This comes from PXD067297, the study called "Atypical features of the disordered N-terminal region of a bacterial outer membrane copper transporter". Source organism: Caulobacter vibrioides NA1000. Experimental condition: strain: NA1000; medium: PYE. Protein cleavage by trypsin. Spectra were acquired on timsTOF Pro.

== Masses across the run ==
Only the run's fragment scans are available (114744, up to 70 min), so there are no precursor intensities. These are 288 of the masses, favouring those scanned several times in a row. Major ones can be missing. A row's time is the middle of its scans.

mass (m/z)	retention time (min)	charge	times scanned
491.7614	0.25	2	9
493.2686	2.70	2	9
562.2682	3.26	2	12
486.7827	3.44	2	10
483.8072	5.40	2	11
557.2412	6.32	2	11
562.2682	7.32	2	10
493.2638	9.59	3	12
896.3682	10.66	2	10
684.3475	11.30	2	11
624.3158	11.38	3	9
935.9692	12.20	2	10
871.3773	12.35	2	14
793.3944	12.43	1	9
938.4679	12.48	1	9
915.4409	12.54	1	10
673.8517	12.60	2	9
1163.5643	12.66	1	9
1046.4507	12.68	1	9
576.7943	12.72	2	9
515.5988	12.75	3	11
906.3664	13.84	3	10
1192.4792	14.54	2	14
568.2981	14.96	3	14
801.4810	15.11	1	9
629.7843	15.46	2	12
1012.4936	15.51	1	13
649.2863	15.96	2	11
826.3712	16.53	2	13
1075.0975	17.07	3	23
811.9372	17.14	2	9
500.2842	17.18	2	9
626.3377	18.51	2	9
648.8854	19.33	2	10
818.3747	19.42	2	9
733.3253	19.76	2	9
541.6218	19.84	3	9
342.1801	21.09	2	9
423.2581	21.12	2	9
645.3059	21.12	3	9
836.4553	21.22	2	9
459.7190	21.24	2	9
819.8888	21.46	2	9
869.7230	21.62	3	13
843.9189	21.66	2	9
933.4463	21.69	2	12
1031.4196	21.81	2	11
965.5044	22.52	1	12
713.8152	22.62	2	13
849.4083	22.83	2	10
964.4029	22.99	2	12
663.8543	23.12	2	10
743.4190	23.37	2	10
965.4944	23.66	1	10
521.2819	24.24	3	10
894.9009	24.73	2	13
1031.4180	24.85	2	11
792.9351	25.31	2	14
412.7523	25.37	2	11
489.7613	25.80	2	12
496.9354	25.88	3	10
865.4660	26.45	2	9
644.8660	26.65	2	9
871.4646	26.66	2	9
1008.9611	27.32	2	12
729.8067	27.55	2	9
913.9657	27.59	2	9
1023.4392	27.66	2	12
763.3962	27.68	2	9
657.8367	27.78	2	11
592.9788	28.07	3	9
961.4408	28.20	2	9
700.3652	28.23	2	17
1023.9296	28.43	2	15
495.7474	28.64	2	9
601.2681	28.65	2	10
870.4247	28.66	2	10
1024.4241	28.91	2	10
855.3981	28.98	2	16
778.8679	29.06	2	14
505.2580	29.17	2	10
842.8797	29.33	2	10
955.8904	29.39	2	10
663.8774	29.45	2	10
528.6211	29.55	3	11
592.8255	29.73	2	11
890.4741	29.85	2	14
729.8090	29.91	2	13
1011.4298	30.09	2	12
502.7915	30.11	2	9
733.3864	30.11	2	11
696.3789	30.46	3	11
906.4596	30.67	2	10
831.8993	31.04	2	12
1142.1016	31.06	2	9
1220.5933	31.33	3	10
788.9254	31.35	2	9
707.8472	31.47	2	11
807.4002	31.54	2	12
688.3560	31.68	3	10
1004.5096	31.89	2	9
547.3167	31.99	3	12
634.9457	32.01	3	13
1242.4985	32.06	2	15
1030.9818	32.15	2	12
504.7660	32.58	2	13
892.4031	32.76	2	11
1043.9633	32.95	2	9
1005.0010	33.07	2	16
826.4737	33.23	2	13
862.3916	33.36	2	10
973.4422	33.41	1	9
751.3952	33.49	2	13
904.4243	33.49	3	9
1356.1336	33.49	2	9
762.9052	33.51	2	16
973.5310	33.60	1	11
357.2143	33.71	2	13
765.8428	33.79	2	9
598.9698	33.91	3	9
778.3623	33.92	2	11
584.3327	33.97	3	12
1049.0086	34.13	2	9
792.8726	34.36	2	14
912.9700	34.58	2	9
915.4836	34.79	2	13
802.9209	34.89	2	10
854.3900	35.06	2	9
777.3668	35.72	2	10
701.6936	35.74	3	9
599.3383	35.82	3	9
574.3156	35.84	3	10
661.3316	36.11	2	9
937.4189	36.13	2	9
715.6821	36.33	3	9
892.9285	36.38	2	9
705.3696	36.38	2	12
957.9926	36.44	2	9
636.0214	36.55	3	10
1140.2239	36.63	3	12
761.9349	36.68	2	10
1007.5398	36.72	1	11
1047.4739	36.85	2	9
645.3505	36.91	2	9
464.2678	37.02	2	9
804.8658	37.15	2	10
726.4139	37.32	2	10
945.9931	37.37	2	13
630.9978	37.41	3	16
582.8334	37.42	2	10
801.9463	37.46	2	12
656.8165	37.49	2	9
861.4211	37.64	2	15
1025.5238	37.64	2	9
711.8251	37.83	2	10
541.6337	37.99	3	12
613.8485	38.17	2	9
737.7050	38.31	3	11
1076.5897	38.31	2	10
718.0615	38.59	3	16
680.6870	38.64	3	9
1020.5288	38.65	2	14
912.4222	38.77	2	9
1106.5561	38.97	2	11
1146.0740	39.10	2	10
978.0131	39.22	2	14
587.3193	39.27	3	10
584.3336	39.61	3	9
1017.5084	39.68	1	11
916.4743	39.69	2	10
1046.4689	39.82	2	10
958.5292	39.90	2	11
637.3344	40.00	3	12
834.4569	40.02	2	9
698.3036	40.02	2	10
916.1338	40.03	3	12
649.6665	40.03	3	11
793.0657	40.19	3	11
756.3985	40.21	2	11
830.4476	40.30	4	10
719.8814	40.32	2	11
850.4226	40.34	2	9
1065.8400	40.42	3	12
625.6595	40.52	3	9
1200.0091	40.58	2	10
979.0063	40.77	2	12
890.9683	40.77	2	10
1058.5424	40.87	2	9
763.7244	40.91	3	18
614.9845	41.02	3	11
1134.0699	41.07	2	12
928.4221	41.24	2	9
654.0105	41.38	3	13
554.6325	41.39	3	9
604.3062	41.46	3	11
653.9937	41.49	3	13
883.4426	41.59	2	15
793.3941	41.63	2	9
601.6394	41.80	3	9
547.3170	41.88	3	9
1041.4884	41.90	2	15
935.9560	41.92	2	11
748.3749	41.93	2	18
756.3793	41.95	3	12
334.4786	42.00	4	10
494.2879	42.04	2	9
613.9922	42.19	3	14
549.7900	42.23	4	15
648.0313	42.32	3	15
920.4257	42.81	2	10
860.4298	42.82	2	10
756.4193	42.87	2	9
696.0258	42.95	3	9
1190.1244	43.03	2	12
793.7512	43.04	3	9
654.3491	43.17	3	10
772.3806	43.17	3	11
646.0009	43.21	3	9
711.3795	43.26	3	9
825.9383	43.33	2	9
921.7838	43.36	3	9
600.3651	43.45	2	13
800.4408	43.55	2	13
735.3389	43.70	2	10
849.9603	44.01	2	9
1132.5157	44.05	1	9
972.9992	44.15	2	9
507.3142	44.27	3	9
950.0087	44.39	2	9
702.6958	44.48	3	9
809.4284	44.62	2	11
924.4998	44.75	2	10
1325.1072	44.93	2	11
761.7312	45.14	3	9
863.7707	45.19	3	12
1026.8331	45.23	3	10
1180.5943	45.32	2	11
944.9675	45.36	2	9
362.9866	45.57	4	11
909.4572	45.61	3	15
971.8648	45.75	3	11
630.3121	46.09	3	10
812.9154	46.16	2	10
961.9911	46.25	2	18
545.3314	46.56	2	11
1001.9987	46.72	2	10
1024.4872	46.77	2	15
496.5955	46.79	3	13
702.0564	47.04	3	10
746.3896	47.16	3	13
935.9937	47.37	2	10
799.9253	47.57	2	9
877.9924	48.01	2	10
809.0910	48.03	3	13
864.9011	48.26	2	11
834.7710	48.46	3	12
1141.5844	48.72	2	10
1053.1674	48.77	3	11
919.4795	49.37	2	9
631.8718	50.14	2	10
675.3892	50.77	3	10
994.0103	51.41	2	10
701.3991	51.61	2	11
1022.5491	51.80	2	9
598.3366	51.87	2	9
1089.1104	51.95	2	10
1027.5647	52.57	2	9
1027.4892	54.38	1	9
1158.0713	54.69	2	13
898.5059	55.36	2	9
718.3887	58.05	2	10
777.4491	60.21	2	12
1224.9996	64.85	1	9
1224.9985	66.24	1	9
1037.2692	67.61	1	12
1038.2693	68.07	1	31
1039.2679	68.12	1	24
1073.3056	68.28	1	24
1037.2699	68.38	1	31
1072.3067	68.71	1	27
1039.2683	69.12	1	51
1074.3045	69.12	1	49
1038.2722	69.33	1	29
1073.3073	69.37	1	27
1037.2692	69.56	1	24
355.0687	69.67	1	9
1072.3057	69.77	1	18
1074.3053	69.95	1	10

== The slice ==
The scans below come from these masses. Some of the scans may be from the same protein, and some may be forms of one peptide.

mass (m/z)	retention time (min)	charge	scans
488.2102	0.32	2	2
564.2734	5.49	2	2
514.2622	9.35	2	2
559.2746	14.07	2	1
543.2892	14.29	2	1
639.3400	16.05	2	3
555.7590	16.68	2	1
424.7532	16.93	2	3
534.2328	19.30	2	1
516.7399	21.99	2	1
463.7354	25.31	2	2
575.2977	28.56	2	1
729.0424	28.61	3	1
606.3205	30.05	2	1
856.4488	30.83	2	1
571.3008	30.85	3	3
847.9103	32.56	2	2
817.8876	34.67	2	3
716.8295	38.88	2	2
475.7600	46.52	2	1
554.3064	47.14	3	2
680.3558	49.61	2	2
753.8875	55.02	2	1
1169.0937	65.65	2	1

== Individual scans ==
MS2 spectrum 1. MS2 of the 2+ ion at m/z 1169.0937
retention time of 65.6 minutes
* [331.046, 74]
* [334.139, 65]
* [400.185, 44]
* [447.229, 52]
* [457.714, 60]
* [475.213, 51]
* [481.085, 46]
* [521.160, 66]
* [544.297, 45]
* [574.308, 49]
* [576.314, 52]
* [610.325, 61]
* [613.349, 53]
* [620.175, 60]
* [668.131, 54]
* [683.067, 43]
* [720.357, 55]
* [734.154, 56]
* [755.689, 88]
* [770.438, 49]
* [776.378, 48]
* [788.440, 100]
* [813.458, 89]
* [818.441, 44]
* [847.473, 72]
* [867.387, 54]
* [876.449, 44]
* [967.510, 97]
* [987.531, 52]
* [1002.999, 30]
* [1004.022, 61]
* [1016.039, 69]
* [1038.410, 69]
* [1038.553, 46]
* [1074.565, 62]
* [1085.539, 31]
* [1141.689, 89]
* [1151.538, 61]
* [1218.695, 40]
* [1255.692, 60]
Fragment ions: no ion series assigned
Candidate peptides: unidentified

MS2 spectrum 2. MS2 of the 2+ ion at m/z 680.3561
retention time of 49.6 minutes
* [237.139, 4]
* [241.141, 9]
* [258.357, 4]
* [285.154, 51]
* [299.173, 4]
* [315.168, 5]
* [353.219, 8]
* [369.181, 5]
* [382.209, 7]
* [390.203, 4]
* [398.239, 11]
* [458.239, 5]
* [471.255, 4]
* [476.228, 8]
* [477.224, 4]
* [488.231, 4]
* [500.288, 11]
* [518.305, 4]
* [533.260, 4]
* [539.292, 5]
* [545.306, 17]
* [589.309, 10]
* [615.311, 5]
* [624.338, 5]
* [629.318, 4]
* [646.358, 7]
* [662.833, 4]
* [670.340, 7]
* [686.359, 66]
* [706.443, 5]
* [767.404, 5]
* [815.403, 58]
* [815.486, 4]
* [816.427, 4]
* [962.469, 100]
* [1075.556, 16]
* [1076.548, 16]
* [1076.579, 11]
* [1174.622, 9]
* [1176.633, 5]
Fragment ions: b3 285.154; int LFE 390.203; b4 398.239; y3 476.228; b5 545.306; y4 589.309; y5 686.359; y6 815.403; y7 962.469; y8 1075.556; y9 1174.622
Candidate peptides:
1) ANVLFEPLWDR: 0.99
Source protein: Glucose-6-phosphate 1-dehydrogenase (zwf, A0A0H3C940)

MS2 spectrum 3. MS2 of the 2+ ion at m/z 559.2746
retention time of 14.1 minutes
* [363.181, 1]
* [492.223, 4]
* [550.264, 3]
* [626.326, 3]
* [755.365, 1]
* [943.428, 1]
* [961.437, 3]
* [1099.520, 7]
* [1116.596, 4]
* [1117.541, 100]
Fragment ions: y3 363.181; y4 492.223; precursor-H2O^2 550.264; b6 626.326; b7 755.365; b9 943.428; y9 961.437; precursor 1117.541
Candidate peptides:
1) RPGLSDEGMR: 0.90
Source protein: Glucose-6-phosphate 1-dehydrogenase (zwf, A0A0H3C940)

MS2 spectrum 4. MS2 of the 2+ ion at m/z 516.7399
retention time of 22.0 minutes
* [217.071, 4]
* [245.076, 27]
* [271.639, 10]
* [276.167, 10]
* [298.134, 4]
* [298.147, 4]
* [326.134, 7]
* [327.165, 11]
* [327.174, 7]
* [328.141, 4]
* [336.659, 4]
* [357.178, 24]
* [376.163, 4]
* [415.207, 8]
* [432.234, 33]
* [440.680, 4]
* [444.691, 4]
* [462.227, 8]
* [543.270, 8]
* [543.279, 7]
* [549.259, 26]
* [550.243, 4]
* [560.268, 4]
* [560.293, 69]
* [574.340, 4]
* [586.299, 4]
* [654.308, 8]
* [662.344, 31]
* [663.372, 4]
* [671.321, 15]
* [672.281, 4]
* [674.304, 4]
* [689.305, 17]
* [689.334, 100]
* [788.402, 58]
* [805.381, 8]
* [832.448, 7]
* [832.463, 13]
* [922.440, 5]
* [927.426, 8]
Fragment ions: b2 245.076; b3-H2O 326.134; y5-NH3^2 336.659; int VEQ 357.178; y3-NH3 415.207; y3 432.234; y4-NH3 543.270; y4 560.293; y5-H2O 671.321; b6 672.281; y5 689.334; y6 788.402
Candidate peptides:
1) DEVEQAWR: 0.99
Source protein: Glucose-6-phosphate 1-dehydrogenase (zwf, A0A0H3C940)

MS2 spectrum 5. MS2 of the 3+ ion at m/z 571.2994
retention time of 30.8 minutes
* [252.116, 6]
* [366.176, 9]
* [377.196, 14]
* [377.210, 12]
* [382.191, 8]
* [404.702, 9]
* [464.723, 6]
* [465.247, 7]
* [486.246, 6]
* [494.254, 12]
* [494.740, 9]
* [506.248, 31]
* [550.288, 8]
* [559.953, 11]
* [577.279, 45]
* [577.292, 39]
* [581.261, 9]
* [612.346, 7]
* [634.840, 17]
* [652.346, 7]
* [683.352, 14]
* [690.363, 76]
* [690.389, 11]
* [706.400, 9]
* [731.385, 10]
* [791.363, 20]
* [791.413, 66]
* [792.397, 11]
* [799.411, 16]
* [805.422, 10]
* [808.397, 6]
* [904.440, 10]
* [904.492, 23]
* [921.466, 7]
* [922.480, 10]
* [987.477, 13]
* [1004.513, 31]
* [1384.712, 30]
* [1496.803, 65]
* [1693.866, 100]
Fragment ions: int IDH 366.176; y3 377.210; b7^2 404.702; y4 506.248; y5 577.279; b5 581.261; y11^2 634.840; y12-H2O^2 683.352; y6 690.363; b7-NH3 791.363; y7 791.413; y14^2 799.411; b7 808.397; b8-NH3 904.440; y8 904.492; b8 921.466; b9-H2O 1004.513; y13 1496.803
Candidate peptides:
1) NTIDHVQITIAETEK: 0.99
Source protein: Glucose-6-phosphate 1-dehydrogenase (zwf, A0A0H3C940)

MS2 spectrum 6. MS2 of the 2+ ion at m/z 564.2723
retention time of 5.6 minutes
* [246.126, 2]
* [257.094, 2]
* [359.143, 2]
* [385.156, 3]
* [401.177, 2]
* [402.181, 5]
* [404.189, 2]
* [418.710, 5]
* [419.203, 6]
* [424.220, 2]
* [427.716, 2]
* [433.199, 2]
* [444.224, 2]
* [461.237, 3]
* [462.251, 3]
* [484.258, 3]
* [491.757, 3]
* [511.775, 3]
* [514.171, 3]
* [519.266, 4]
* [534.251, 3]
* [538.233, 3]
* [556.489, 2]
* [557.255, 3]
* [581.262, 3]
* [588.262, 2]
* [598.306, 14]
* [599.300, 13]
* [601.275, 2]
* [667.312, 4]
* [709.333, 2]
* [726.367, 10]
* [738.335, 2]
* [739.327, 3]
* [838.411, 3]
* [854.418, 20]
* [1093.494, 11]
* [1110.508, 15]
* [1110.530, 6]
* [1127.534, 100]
Fragment ions: a2 246.126; b3-NH3 385.156; b3 402.181; y7-H2O^2 418.710; y7-NH3^2 419.203; y7^2 427.716; y4-NH3 444.224; y8^2 484.258; y5 598.306; y6-NH3 709.333; y6 726.367; b6 738.335; y7 854.418; precursor 1127.534
Candidate peptides:
1) C[Carbamidomethyl]LQQHANTR: 0.99
Source protein: Uncharacterized protein (CCNA_00438, A0A0H3C5W5)

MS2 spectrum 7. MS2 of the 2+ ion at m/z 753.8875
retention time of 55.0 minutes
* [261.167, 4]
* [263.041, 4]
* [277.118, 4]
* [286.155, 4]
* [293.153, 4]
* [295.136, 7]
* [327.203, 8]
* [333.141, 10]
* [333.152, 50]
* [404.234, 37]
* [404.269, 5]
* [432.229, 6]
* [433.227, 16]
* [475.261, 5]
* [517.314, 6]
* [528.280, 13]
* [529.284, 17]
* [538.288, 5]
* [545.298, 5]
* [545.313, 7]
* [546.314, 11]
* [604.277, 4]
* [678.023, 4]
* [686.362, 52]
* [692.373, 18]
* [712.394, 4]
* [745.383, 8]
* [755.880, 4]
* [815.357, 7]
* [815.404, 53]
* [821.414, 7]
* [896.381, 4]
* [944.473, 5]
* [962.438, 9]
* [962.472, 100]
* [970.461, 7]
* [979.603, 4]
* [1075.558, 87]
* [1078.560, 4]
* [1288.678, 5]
Relative to scan 2, this peptide measures about 147.06 Da heavier. The peaks in common include that scan's y5, y6, y7 and y8. Shifted by that mass: that scan's b4 to 545.313 (b5 here), b5 to 692.373 (b6 here).
Fragment ions: int FE 277.118; int NVL 327.203; b3 333.152; b4 432.229; a5 517.314; b5-NH3 528.280; y8-H2O^2 529.284; y8^2 538.288; b5 545.313; y5 686.362; b6 692.373; precursor-NH3^2 745.383; y6 815.404; b7 821.414; y7-H2O 944.473; y7 962.472; y8 1075.558; y10 1288.678
Candidate peptides:
1) FANVLFEPLWDR: 0.99
Source protein: Glucose-6-phosphate 1-dehydrogenase (zwf, A0A0H3C940)

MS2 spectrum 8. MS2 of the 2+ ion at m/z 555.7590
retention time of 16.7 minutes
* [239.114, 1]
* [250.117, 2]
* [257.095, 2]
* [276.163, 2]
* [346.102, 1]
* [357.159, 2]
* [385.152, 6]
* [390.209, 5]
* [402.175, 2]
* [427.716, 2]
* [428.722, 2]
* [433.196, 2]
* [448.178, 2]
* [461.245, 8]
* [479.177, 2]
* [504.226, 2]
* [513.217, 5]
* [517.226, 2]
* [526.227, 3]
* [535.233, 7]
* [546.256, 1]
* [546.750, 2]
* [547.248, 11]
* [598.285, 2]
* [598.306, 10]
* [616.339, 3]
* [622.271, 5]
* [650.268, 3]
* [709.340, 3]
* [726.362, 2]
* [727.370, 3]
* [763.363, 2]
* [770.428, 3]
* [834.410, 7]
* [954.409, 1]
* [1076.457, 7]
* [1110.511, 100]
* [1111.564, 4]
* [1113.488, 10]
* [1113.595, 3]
Against scan 6, this peptide measures about 17.03 Da lighter. Shared peaks include that scan's y5, y6 and y7^2. Moved by the same mass: scan 6's b3 to 385.152.
Fragment ions: b2 257.095; y2 276.163; a3 357.159; b3 385.152; y3 390.209; y7^2 427.716; y4 461.245; b4 513.217; precursor-H2O^2 546.750; precursor-NH3^2 547.248; y5 598.306; a5 622.271; b5 650.268; y6-NH3 709.340; y6 726.362; precursor 1110.511
Candidate peptides:
1) C[Pyro-carbamidomethyl]LQQHANTR: 0.75
Source protein: Uncharacterized protein (CCNA_00438, A0A0H3C5W5), if the peptide is right

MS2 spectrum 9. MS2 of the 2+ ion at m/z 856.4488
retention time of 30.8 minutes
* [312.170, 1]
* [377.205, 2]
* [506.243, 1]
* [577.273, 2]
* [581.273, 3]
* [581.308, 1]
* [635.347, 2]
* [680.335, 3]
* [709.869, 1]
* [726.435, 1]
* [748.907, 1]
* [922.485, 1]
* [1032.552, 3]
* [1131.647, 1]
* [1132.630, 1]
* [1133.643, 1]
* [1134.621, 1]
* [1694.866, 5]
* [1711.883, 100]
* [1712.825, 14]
The same neutral mass as scan 5, in a different charge state and at about the same time. Recurring here: that scan's b5, y3, y4 and y5.
Fragment ions: y3 377.205; y4 506.243; y5 577.273; b5 581.273; b6 680.335; b13-H2O^2 709.869; y13^2 748.907; y9 1032.552; y10 1131.647; precursor 1711.883
Candidate peptides:
1) NTIDHVQITIAETEK: 0.90
Source protein: Glucose-6-phosphate 1-dehydrogenase (zwf, A0A0H3C940)

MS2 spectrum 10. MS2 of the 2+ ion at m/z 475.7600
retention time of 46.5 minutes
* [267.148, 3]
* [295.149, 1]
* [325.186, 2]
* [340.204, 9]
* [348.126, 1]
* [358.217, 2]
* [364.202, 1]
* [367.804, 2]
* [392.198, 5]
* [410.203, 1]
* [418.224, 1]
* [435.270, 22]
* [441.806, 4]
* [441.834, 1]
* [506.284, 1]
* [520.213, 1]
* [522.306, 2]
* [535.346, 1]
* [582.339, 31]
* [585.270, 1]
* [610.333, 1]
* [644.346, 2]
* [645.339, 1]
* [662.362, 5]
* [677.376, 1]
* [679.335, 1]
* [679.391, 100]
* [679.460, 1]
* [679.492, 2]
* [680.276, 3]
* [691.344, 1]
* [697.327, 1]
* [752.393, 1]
Fragment ions: y5^2 340.204; int PFF 392.198; y3 435.270; y4 582.339; y5-NH3 662.362; y5 679.391
Candidate peptides:
1) DGVPFFLR: 0.65
Source protein: Glucose-6-phosphate 1-dehydrogenase (zwf, A0A0H3C940), if the peptide is right

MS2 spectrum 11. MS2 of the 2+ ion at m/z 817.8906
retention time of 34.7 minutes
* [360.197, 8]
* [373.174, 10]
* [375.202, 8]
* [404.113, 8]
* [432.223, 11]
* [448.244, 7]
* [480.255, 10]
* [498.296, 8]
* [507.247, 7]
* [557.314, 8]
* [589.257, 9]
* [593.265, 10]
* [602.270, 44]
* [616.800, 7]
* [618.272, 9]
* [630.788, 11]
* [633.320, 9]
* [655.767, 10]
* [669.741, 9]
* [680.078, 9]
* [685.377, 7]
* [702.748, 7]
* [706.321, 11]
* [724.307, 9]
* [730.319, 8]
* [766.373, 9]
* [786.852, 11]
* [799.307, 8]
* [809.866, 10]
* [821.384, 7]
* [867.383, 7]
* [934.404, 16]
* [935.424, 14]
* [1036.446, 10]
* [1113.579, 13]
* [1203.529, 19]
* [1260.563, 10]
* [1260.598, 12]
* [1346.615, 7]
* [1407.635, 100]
Fragment ions: y3 360.197; b3 375.202; b4 432.223; y11-H2O^2 593.265; y11^2 602.270; y12^2 630.788; y5 633.320; y8 934.404; y11 1203.529; y12 1260.563; b13 1346.615; y13 1407.635
Candidate peptides:
1) NIFGPATDGELC[Carbamidomethyl]ANR: 0.90
Source protein: Glucose-6-phosphate 1-dehydrogenase (zwf, A0A0H3C940)

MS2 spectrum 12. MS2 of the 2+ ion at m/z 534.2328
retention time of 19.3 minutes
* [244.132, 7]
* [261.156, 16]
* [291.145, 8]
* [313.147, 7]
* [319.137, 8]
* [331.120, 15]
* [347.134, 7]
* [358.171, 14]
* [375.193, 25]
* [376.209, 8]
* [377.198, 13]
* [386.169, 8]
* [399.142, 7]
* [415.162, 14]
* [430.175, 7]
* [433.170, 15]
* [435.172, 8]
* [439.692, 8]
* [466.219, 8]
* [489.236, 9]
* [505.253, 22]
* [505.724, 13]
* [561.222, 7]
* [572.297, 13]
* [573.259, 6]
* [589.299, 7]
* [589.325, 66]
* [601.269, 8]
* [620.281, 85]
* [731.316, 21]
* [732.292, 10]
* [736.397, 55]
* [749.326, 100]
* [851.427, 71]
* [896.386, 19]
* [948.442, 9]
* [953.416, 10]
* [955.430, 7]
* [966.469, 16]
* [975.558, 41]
Fragment ions: a4 291.145; b4 319.137; y3 377.198; b5-H2O 430.175; y7-H2O^2 439.692; y4 505.253; y9^2 505.724; y5 620.281; y6-H2O 731.316; y6-NH3 732.292; y6 749.326; y7 896.386; y8 953.416
Candidate peptides:
1) GGGFEDQMAR: 0.99
Source protein: Uncharacterized protein (CCNA_00438, A0A0H3C5W5)

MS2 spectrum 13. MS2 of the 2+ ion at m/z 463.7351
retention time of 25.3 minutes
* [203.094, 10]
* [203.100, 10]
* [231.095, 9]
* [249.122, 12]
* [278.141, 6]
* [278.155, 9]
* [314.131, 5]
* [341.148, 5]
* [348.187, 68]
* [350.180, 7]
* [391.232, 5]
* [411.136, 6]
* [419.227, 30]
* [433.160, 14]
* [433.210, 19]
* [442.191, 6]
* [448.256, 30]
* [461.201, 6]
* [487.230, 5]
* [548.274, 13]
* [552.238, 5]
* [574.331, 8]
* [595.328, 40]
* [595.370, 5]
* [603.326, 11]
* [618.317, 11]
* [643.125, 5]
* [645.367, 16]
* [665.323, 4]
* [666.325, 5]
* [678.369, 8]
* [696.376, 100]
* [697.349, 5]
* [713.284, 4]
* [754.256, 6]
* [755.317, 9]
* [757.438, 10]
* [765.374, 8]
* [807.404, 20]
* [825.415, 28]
Fragment ions: a2 203.100; b2 231.095; int TF 249.122; y2 278.155; b3-H2O 314.131; int TFVA 419.227; y4 448.256; b4-H2O 461.201; y5 595.328; y6-H2O 678.369; y6 696.376; y7-H2O 807.404; y7 825.415
Candidate peptides:
1) TETFVAMK: 0.99
Source protein: Glucose-6-phosphate 1-dehydrogenase (zwf, A0A0H3C940)

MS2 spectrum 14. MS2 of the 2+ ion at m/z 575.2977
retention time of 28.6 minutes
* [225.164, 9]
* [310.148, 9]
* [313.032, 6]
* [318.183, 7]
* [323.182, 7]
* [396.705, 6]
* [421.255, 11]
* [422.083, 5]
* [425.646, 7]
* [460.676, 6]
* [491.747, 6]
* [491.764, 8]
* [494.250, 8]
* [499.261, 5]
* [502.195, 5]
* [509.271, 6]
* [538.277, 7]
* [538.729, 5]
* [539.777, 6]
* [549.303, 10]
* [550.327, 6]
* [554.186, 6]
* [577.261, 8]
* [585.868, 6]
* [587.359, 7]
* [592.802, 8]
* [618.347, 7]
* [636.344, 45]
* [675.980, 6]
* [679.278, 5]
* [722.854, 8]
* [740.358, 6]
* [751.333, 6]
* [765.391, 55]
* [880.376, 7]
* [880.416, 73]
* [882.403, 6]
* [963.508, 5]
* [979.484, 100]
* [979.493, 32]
Fragment ions: y3 421.255; y9^2 539.777; y5 636.344; y6 765.391; y7 880.416; y8 979.484
Candidate peptides:
1) AVVDESQVFR: 0.99
Source protein: Glucose-6-phosphate 1-dehydrogenase (zwf, A0A0H3C940)

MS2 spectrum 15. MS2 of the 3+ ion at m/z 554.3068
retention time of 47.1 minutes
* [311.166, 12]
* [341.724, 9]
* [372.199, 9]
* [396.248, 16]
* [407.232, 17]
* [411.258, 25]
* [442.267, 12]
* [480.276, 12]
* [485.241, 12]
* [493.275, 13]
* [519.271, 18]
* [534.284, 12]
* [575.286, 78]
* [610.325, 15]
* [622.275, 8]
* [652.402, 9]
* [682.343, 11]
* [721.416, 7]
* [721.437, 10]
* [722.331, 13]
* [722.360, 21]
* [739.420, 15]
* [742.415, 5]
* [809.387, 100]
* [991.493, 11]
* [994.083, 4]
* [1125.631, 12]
Fragment ions: b3-H2O 311.166; y4-H2O 372.199; int SLPL 411.258; b4 442.267; y6 575.286; y12^2 610.325; b6 652.402; b7-H2O 721.416; y7 722.360; y8 809.387; y10-H2O 991.493; b11-H2O 1125.631
Candidate peptides:
1) LQSLPLSLSFGQTGGR: 0.90
Source protein: Glucose-6-phosphate 1-dehydrogenase (zwf, A0A0H3C940)

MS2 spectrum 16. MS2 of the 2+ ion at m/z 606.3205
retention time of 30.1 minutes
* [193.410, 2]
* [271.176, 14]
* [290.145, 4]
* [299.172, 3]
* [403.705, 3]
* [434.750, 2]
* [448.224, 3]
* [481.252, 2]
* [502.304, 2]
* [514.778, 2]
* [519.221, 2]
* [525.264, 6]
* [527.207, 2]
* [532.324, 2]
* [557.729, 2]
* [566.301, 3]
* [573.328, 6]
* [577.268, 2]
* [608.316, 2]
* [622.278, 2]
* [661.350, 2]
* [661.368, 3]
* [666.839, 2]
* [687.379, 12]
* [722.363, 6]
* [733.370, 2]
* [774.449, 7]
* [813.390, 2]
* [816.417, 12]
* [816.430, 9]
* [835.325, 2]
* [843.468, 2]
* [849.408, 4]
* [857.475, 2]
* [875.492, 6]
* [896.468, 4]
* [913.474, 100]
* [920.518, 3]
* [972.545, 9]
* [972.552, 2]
Fragment ions: a4 271.176; y2 290.145; b4 299.172; y4 502.304; b6 525.264; y5 573.328; b7-NH3 622.278; y6 687.379; y7 816.417; y8 913.474
Candidate peptides:
1) GAGLPENALVDR: 0.99
Source protein: Vanillate demethylase oxygenase subunit A vanA (vanA, A0A0H3CAL1)

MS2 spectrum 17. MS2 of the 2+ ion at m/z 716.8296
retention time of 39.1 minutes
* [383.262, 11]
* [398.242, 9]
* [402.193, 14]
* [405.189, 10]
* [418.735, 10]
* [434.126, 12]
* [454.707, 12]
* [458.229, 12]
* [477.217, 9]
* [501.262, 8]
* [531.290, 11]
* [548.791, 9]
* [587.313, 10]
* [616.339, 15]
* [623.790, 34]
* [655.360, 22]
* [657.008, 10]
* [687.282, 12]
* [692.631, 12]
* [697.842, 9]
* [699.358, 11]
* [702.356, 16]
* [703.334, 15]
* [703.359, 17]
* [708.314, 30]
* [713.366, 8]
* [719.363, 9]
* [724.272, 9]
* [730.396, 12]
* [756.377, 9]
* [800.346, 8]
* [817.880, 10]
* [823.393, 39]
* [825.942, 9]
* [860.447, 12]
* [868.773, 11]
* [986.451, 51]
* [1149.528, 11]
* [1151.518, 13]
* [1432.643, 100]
Fragment ions: y10^2 623.790; precursor-NH3^2 708.314; y7 823.393; y8 986.451; y9 1149.528
Candidate peptides:
1) WPYYDEYGALR: 0.90
Source protein: Glucose-6-phosphate 1-dehydrogenase (zwf, A0A0H3C940)

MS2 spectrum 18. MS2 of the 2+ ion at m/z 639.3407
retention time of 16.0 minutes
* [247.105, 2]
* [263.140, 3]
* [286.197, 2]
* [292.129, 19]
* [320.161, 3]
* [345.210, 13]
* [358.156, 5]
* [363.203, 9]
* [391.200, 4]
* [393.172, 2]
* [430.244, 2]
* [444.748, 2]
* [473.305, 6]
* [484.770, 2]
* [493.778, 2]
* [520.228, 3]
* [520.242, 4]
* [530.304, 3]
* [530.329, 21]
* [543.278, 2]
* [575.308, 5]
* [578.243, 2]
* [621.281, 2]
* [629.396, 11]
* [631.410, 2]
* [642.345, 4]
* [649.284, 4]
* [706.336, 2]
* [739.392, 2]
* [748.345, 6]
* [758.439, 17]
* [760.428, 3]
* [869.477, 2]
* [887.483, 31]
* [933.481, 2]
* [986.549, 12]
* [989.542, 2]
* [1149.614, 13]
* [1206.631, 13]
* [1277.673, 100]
Fragment ions: int YV 263.140; b3 292.129; int GYV 320.161; y3 345.210; a4 363.203; b4 391.200; y4 473.305; y9-H2O^2 484.770; y9^2 493.778; b5 520.242; y5 530.329; y10^2 575.308; y6 629.396; b6 649.284; b7 748.345; y7 758.439; y8-H2O 869.477; y8 887.483; b9 933.481; y9 986.549; y10 1149.614; y11 1206.631; precursor 1277.673
Candidate peptides:
1) AGYVEEVGKPTK: 0.99
Source protein: Glucose-6-phosphate 1-dehydrogenase (zwf, A0A0H3C940)

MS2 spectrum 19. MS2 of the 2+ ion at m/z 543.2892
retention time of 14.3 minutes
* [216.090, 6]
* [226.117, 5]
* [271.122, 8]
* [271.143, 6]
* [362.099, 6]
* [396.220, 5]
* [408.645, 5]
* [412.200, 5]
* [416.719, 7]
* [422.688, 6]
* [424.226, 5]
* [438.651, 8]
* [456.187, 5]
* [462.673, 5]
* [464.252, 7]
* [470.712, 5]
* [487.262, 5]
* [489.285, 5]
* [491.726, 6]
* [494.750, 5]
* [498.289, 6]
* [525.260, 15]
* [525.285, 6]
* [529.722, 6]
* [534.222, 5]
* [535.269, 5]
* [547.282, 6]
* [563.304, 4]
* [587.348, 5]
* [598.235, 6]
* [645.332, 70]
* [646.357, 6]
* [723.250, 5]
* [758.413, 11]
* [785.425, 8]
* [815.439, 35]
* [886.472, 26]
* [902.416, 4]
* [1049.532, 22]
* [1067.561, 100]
Fragment ions: b3 271.143; b5-NH3 424.226; y4 487.262; b6-NH3 525.260; y6 645.332; y7 758.413; y8 815.439; y9 886.472
Candidate peptides:
1) QAAGLTGPNTR: 0.99
Source protein: Glucose-6-phosphate 1-dehydrogenase (zwf, A0A0H3C940)

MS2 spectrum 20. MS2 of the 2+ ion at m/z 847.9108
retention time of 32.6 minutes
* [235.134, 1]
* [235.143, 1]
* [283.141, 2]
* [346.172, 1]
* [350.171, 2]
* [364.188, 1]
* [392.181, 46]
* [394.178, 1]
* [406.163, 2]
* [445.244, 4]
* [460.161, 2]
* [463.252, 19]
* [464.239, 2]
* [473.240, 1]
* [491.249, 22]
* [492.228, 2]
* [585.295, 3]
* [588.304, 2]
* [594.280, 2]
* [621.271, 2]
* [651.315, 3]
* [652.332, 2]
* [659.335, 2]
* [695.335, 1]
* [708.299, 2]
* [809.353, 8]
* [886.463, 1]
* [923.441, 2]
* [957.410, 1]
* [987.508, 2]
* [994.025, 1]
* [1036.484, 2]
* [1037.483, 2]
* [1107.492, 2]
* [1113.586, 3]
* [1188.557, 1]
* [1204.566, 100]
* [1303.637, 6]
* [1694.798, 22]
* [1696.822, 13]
Fragment ions: int PAN 283.141; a3 364.188; b3 392.181; a4 463.252; b4-H2O 473.240; b4 491.249; y4 492.228; b5 588.304; y11-NH3^2 594.280; y5 621.271; y12^2 652.332; b6 659.335; y6 708.299; y7 809.353; b8 886.463; b9 987.508; y9 1036.484; y9 13C 1037.483; y11 1204.566; y12 1303.637; precursor 1694.798
Candidate peptides:
1) LDYVPANITSEEDTK: 0.99
Source protein: Glucose-6-phosphate 1-dehydrogenase (zwf, A0A0H3C940)

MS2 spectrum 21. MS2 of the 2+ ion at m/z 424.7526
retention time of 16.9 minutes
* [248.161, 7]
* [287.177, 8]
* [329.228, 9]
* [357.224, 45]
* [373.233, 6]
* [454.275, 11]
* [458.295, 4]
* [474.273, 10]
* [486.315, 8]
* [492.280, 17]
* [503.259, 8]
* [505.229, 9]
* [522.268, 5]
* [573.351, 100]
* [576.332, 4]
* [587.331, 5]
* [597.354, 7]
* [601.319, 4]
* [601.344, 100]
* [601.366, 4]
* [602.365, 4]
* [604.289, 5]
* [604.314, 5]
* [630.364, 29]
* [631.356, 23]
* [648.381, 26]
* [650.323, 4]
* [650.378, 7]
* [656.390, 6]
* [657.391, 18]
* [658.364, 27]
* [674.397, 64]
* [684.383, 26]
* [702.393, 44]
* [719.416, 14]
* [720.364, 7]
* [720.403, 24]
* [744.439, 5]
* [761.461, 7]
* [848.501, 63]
Fragment ions: y2 248.161; a3 329.228; b3 357.224; b4 454.275; y4-H2O 474.273; y4 492.280; a5 573.351; b5 601.344; y5-H2O 630.364; y5-NH3 631.356; y5 648.381; a6 674.397; b6-H2O 684.383; b6 702.393; y6-NH3 744.439; y6 761.461; precursor 848.501
Candidate peptides:
1) SLRPFTK: 0.99
Source protein: Glucose-6-phosphate 1-dehydrogenase (zwf, A0A0H3C940)

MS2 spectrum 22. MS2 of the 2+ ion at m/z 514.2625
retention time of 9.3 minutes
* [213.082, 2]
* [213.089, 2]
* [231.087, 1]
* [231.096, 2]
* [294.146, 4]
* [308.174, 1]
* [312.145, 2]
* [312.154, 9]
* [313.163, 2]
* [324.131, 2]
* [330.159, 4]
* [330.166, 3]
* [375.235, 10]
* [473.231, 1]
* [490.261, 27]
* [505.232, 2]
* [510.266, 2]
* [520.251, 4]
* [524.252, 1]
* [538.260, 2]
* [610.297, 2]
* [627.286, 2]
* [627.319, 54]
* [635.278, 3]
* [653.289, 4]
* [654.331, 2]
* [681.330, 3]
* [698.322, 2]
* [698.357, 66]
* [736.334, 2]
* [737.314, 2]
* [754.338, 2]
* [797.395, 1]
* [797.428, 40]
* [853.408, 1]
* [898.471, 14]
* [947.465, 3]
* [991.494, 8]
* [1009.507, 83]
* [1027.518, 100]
Fragment ions: b2-H2O 213.089; b2 231.096; int VAH 308.174; b3-H2O 312.154; int AHD 324.131; b3 330.166; y3 375.235; y4-NH3 473.231; y4 490.261; a5 510.266; b5-H2O 520.251; b5 538.260; y5-NH3 610.297; y5 627.319; b6-H2O 635.278; b6 653.289; y6-NH3 681.330; y6 698.357; b7-H2O 736.334; b7 754.338; y7 797.428; b8 853.408; y8 898.471; precursor 1027.518
Candidate peptides:
1) ETVAHDTVR: 0.99
Source protein: Glucose-6-phosphate 1-dehydrogenase (zwf, A0A0H3C940)

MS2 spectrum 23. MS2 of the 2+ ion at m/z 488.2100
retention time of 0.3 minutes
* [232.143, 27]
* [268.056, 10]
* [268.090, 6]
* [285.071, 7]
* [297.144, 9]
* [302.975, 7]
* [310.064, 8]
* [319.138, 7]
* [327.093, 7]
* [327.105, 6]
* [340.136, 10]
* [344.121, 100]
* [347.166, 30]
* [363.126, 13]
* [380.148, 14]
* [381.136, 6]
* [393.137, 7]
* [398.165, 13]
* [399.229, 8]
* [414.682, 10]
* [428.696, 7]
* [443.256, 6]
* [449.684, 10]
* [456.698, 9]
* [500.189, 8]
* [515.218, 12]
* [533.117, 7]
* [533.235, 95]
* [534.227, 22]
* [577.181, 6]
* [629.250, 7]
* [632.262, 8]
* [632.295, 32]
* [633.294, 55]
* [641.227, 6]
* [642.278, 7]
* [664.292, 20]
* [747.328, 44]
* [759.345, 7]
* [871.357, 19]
Fragment ions: y2 232.143; b3-NH3 327.093; b3 344.121; y3 347.166; y5-H2O 515.218; y5 533.235; b6 629.250; y6 632.295; y7 747.328
Candidate peptides:
1) NNDVGEN[Deamidated]GR: 0.99
Source protein: Glucose-6-phosphate 1-dehydrogenase (zwf, A0A0H3C940)

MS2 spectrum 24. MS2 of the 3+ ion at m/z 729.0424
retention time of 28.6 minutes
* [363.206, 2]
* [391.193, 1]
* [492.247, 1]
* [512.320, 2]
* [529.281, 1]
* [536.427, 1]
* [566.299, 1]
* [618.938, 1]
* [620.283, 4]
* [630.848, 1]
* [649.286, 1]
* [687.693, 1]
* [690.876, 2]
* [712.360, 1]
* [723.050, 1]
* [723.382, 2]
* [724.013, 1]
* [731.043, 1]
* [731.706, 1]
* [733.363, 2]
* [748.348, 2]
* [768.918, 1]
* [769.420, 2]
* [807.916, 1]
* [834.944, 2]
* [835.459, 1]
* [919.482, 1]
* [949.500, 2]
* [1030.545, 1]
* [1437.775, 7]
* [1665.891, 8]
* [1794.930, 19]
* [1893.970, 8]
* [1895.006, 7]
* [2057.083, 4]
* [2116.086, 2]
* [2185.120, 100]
Compared with scan 18, this peptide measures about 907.44 Da heavier. Shared peaks include that scan's b4, b6 and b7. Moved by the same mass: scan 18's y5 to 1437.775 (y13 here), y7 to 1665.891 (y15 here), y8 to 1794.930 (y16 here), y9 to 1893.970 (y17 here), y10 to 2057.083 (y18 here).
Fragment ions: b4 391.193; b6 649.286; y12^2 690.876; precursor-H2O^3 723.050; precursor-NH3^3 723.382; b7 748.348; y14^2 768.918; y14^2 13C 769.420; y13 1437.775; y15 1665.891; y16 1794.930; y17 1893.970; y18 2057.083; precursor 2185.120
Candidate peptides:
1) AGYVEEVGKPTKTETFVAMK: 0.90
Source protein: Glucose-6-phosphate 1-dehydrogenase (zwf, A0A0H3C940)

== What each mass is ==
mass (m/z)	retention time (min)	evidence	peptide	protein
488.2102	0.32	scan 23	NNDVGEN[Deamidated]GR	zwf
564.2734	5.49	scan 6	C[Carbamidomethyl]LQQHANTR	Uncharacterized protein (A0A0H3C5W5)
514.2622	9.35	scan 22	ETVAHDTVR	zwf
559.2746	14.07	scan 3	RPGLSDEGMR	zwf
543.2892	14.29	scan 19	QAAGLTGPNTR	zwf
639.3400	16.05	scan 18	AGYVEEVGKPTK	zwf
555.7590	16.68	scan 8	C[Pyro-carbamidomethyl]LQQHANTR (uncertain)	Uncharacterized protein (A0A0H3C5W5), if the peptide is right
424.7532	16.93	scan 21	SLRPFTK	zwf
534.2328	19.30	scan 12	GGGFEDQMAR	Uncharacterized protein (A0A0H3C5W5)
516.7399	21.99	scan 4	DEVEQAWR	zwf
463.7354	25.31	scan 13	TETFVAMK	zwf
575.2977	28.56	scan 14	AVVDESQVFR	zwf
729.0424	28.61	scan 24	AGYVEEVGKPTKTETFVAMK	zwf
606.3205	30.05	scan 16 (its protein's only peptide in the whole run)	GAGLPENALVDR	vanA (rests on one peptide)
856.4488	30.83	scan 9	NTIDHVQITIAETEK	zwf
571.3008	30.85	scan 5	NTIDHVQITIAETEK	zwf
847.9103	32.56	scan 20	LDYVPANITSEEDTK	zwf
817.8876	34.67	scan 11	NIFGPATDGELC[Carbamidomethyl]ANR	zwf
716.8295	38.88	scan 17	WPYYDEYGALR	zwf
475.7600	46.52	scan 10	DGVPFFLR (uncertain)	zwf, if the peptide is right
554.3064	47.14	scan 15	LQSLPLSLSFGQTGGR	zwf
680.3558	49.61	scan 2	ANVLFEPLWDR	zwf
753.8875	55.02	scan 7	FANVLFEPLWDR	zwf
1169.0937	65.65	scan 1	not assigned	-

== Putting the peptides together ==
- Scans 2, 3, 4, 5, 7, 9, 11, 13, 14, 15, 17, 18, 19, 20, 21, 22, 23 and 24: 17 peptides of Glucose-6-phosphate 1-dehydrogenase (zwf, A0A0H3C940). These scans cover residues 4-12, 87-101, 132-142, 165-174, 192-218, 223-233, 270-285, 299-318, 356-370, 389-414 and 438-445 of its 487 residues. Scan 10 may belong here too.
- Scans 6 and 12: 2 peptides of Uncharacterized protein (CCNA_00438, A0A0H3C5W5). These scans cover residues 24-42 of its 103 residues. Scan 8 may belong here too.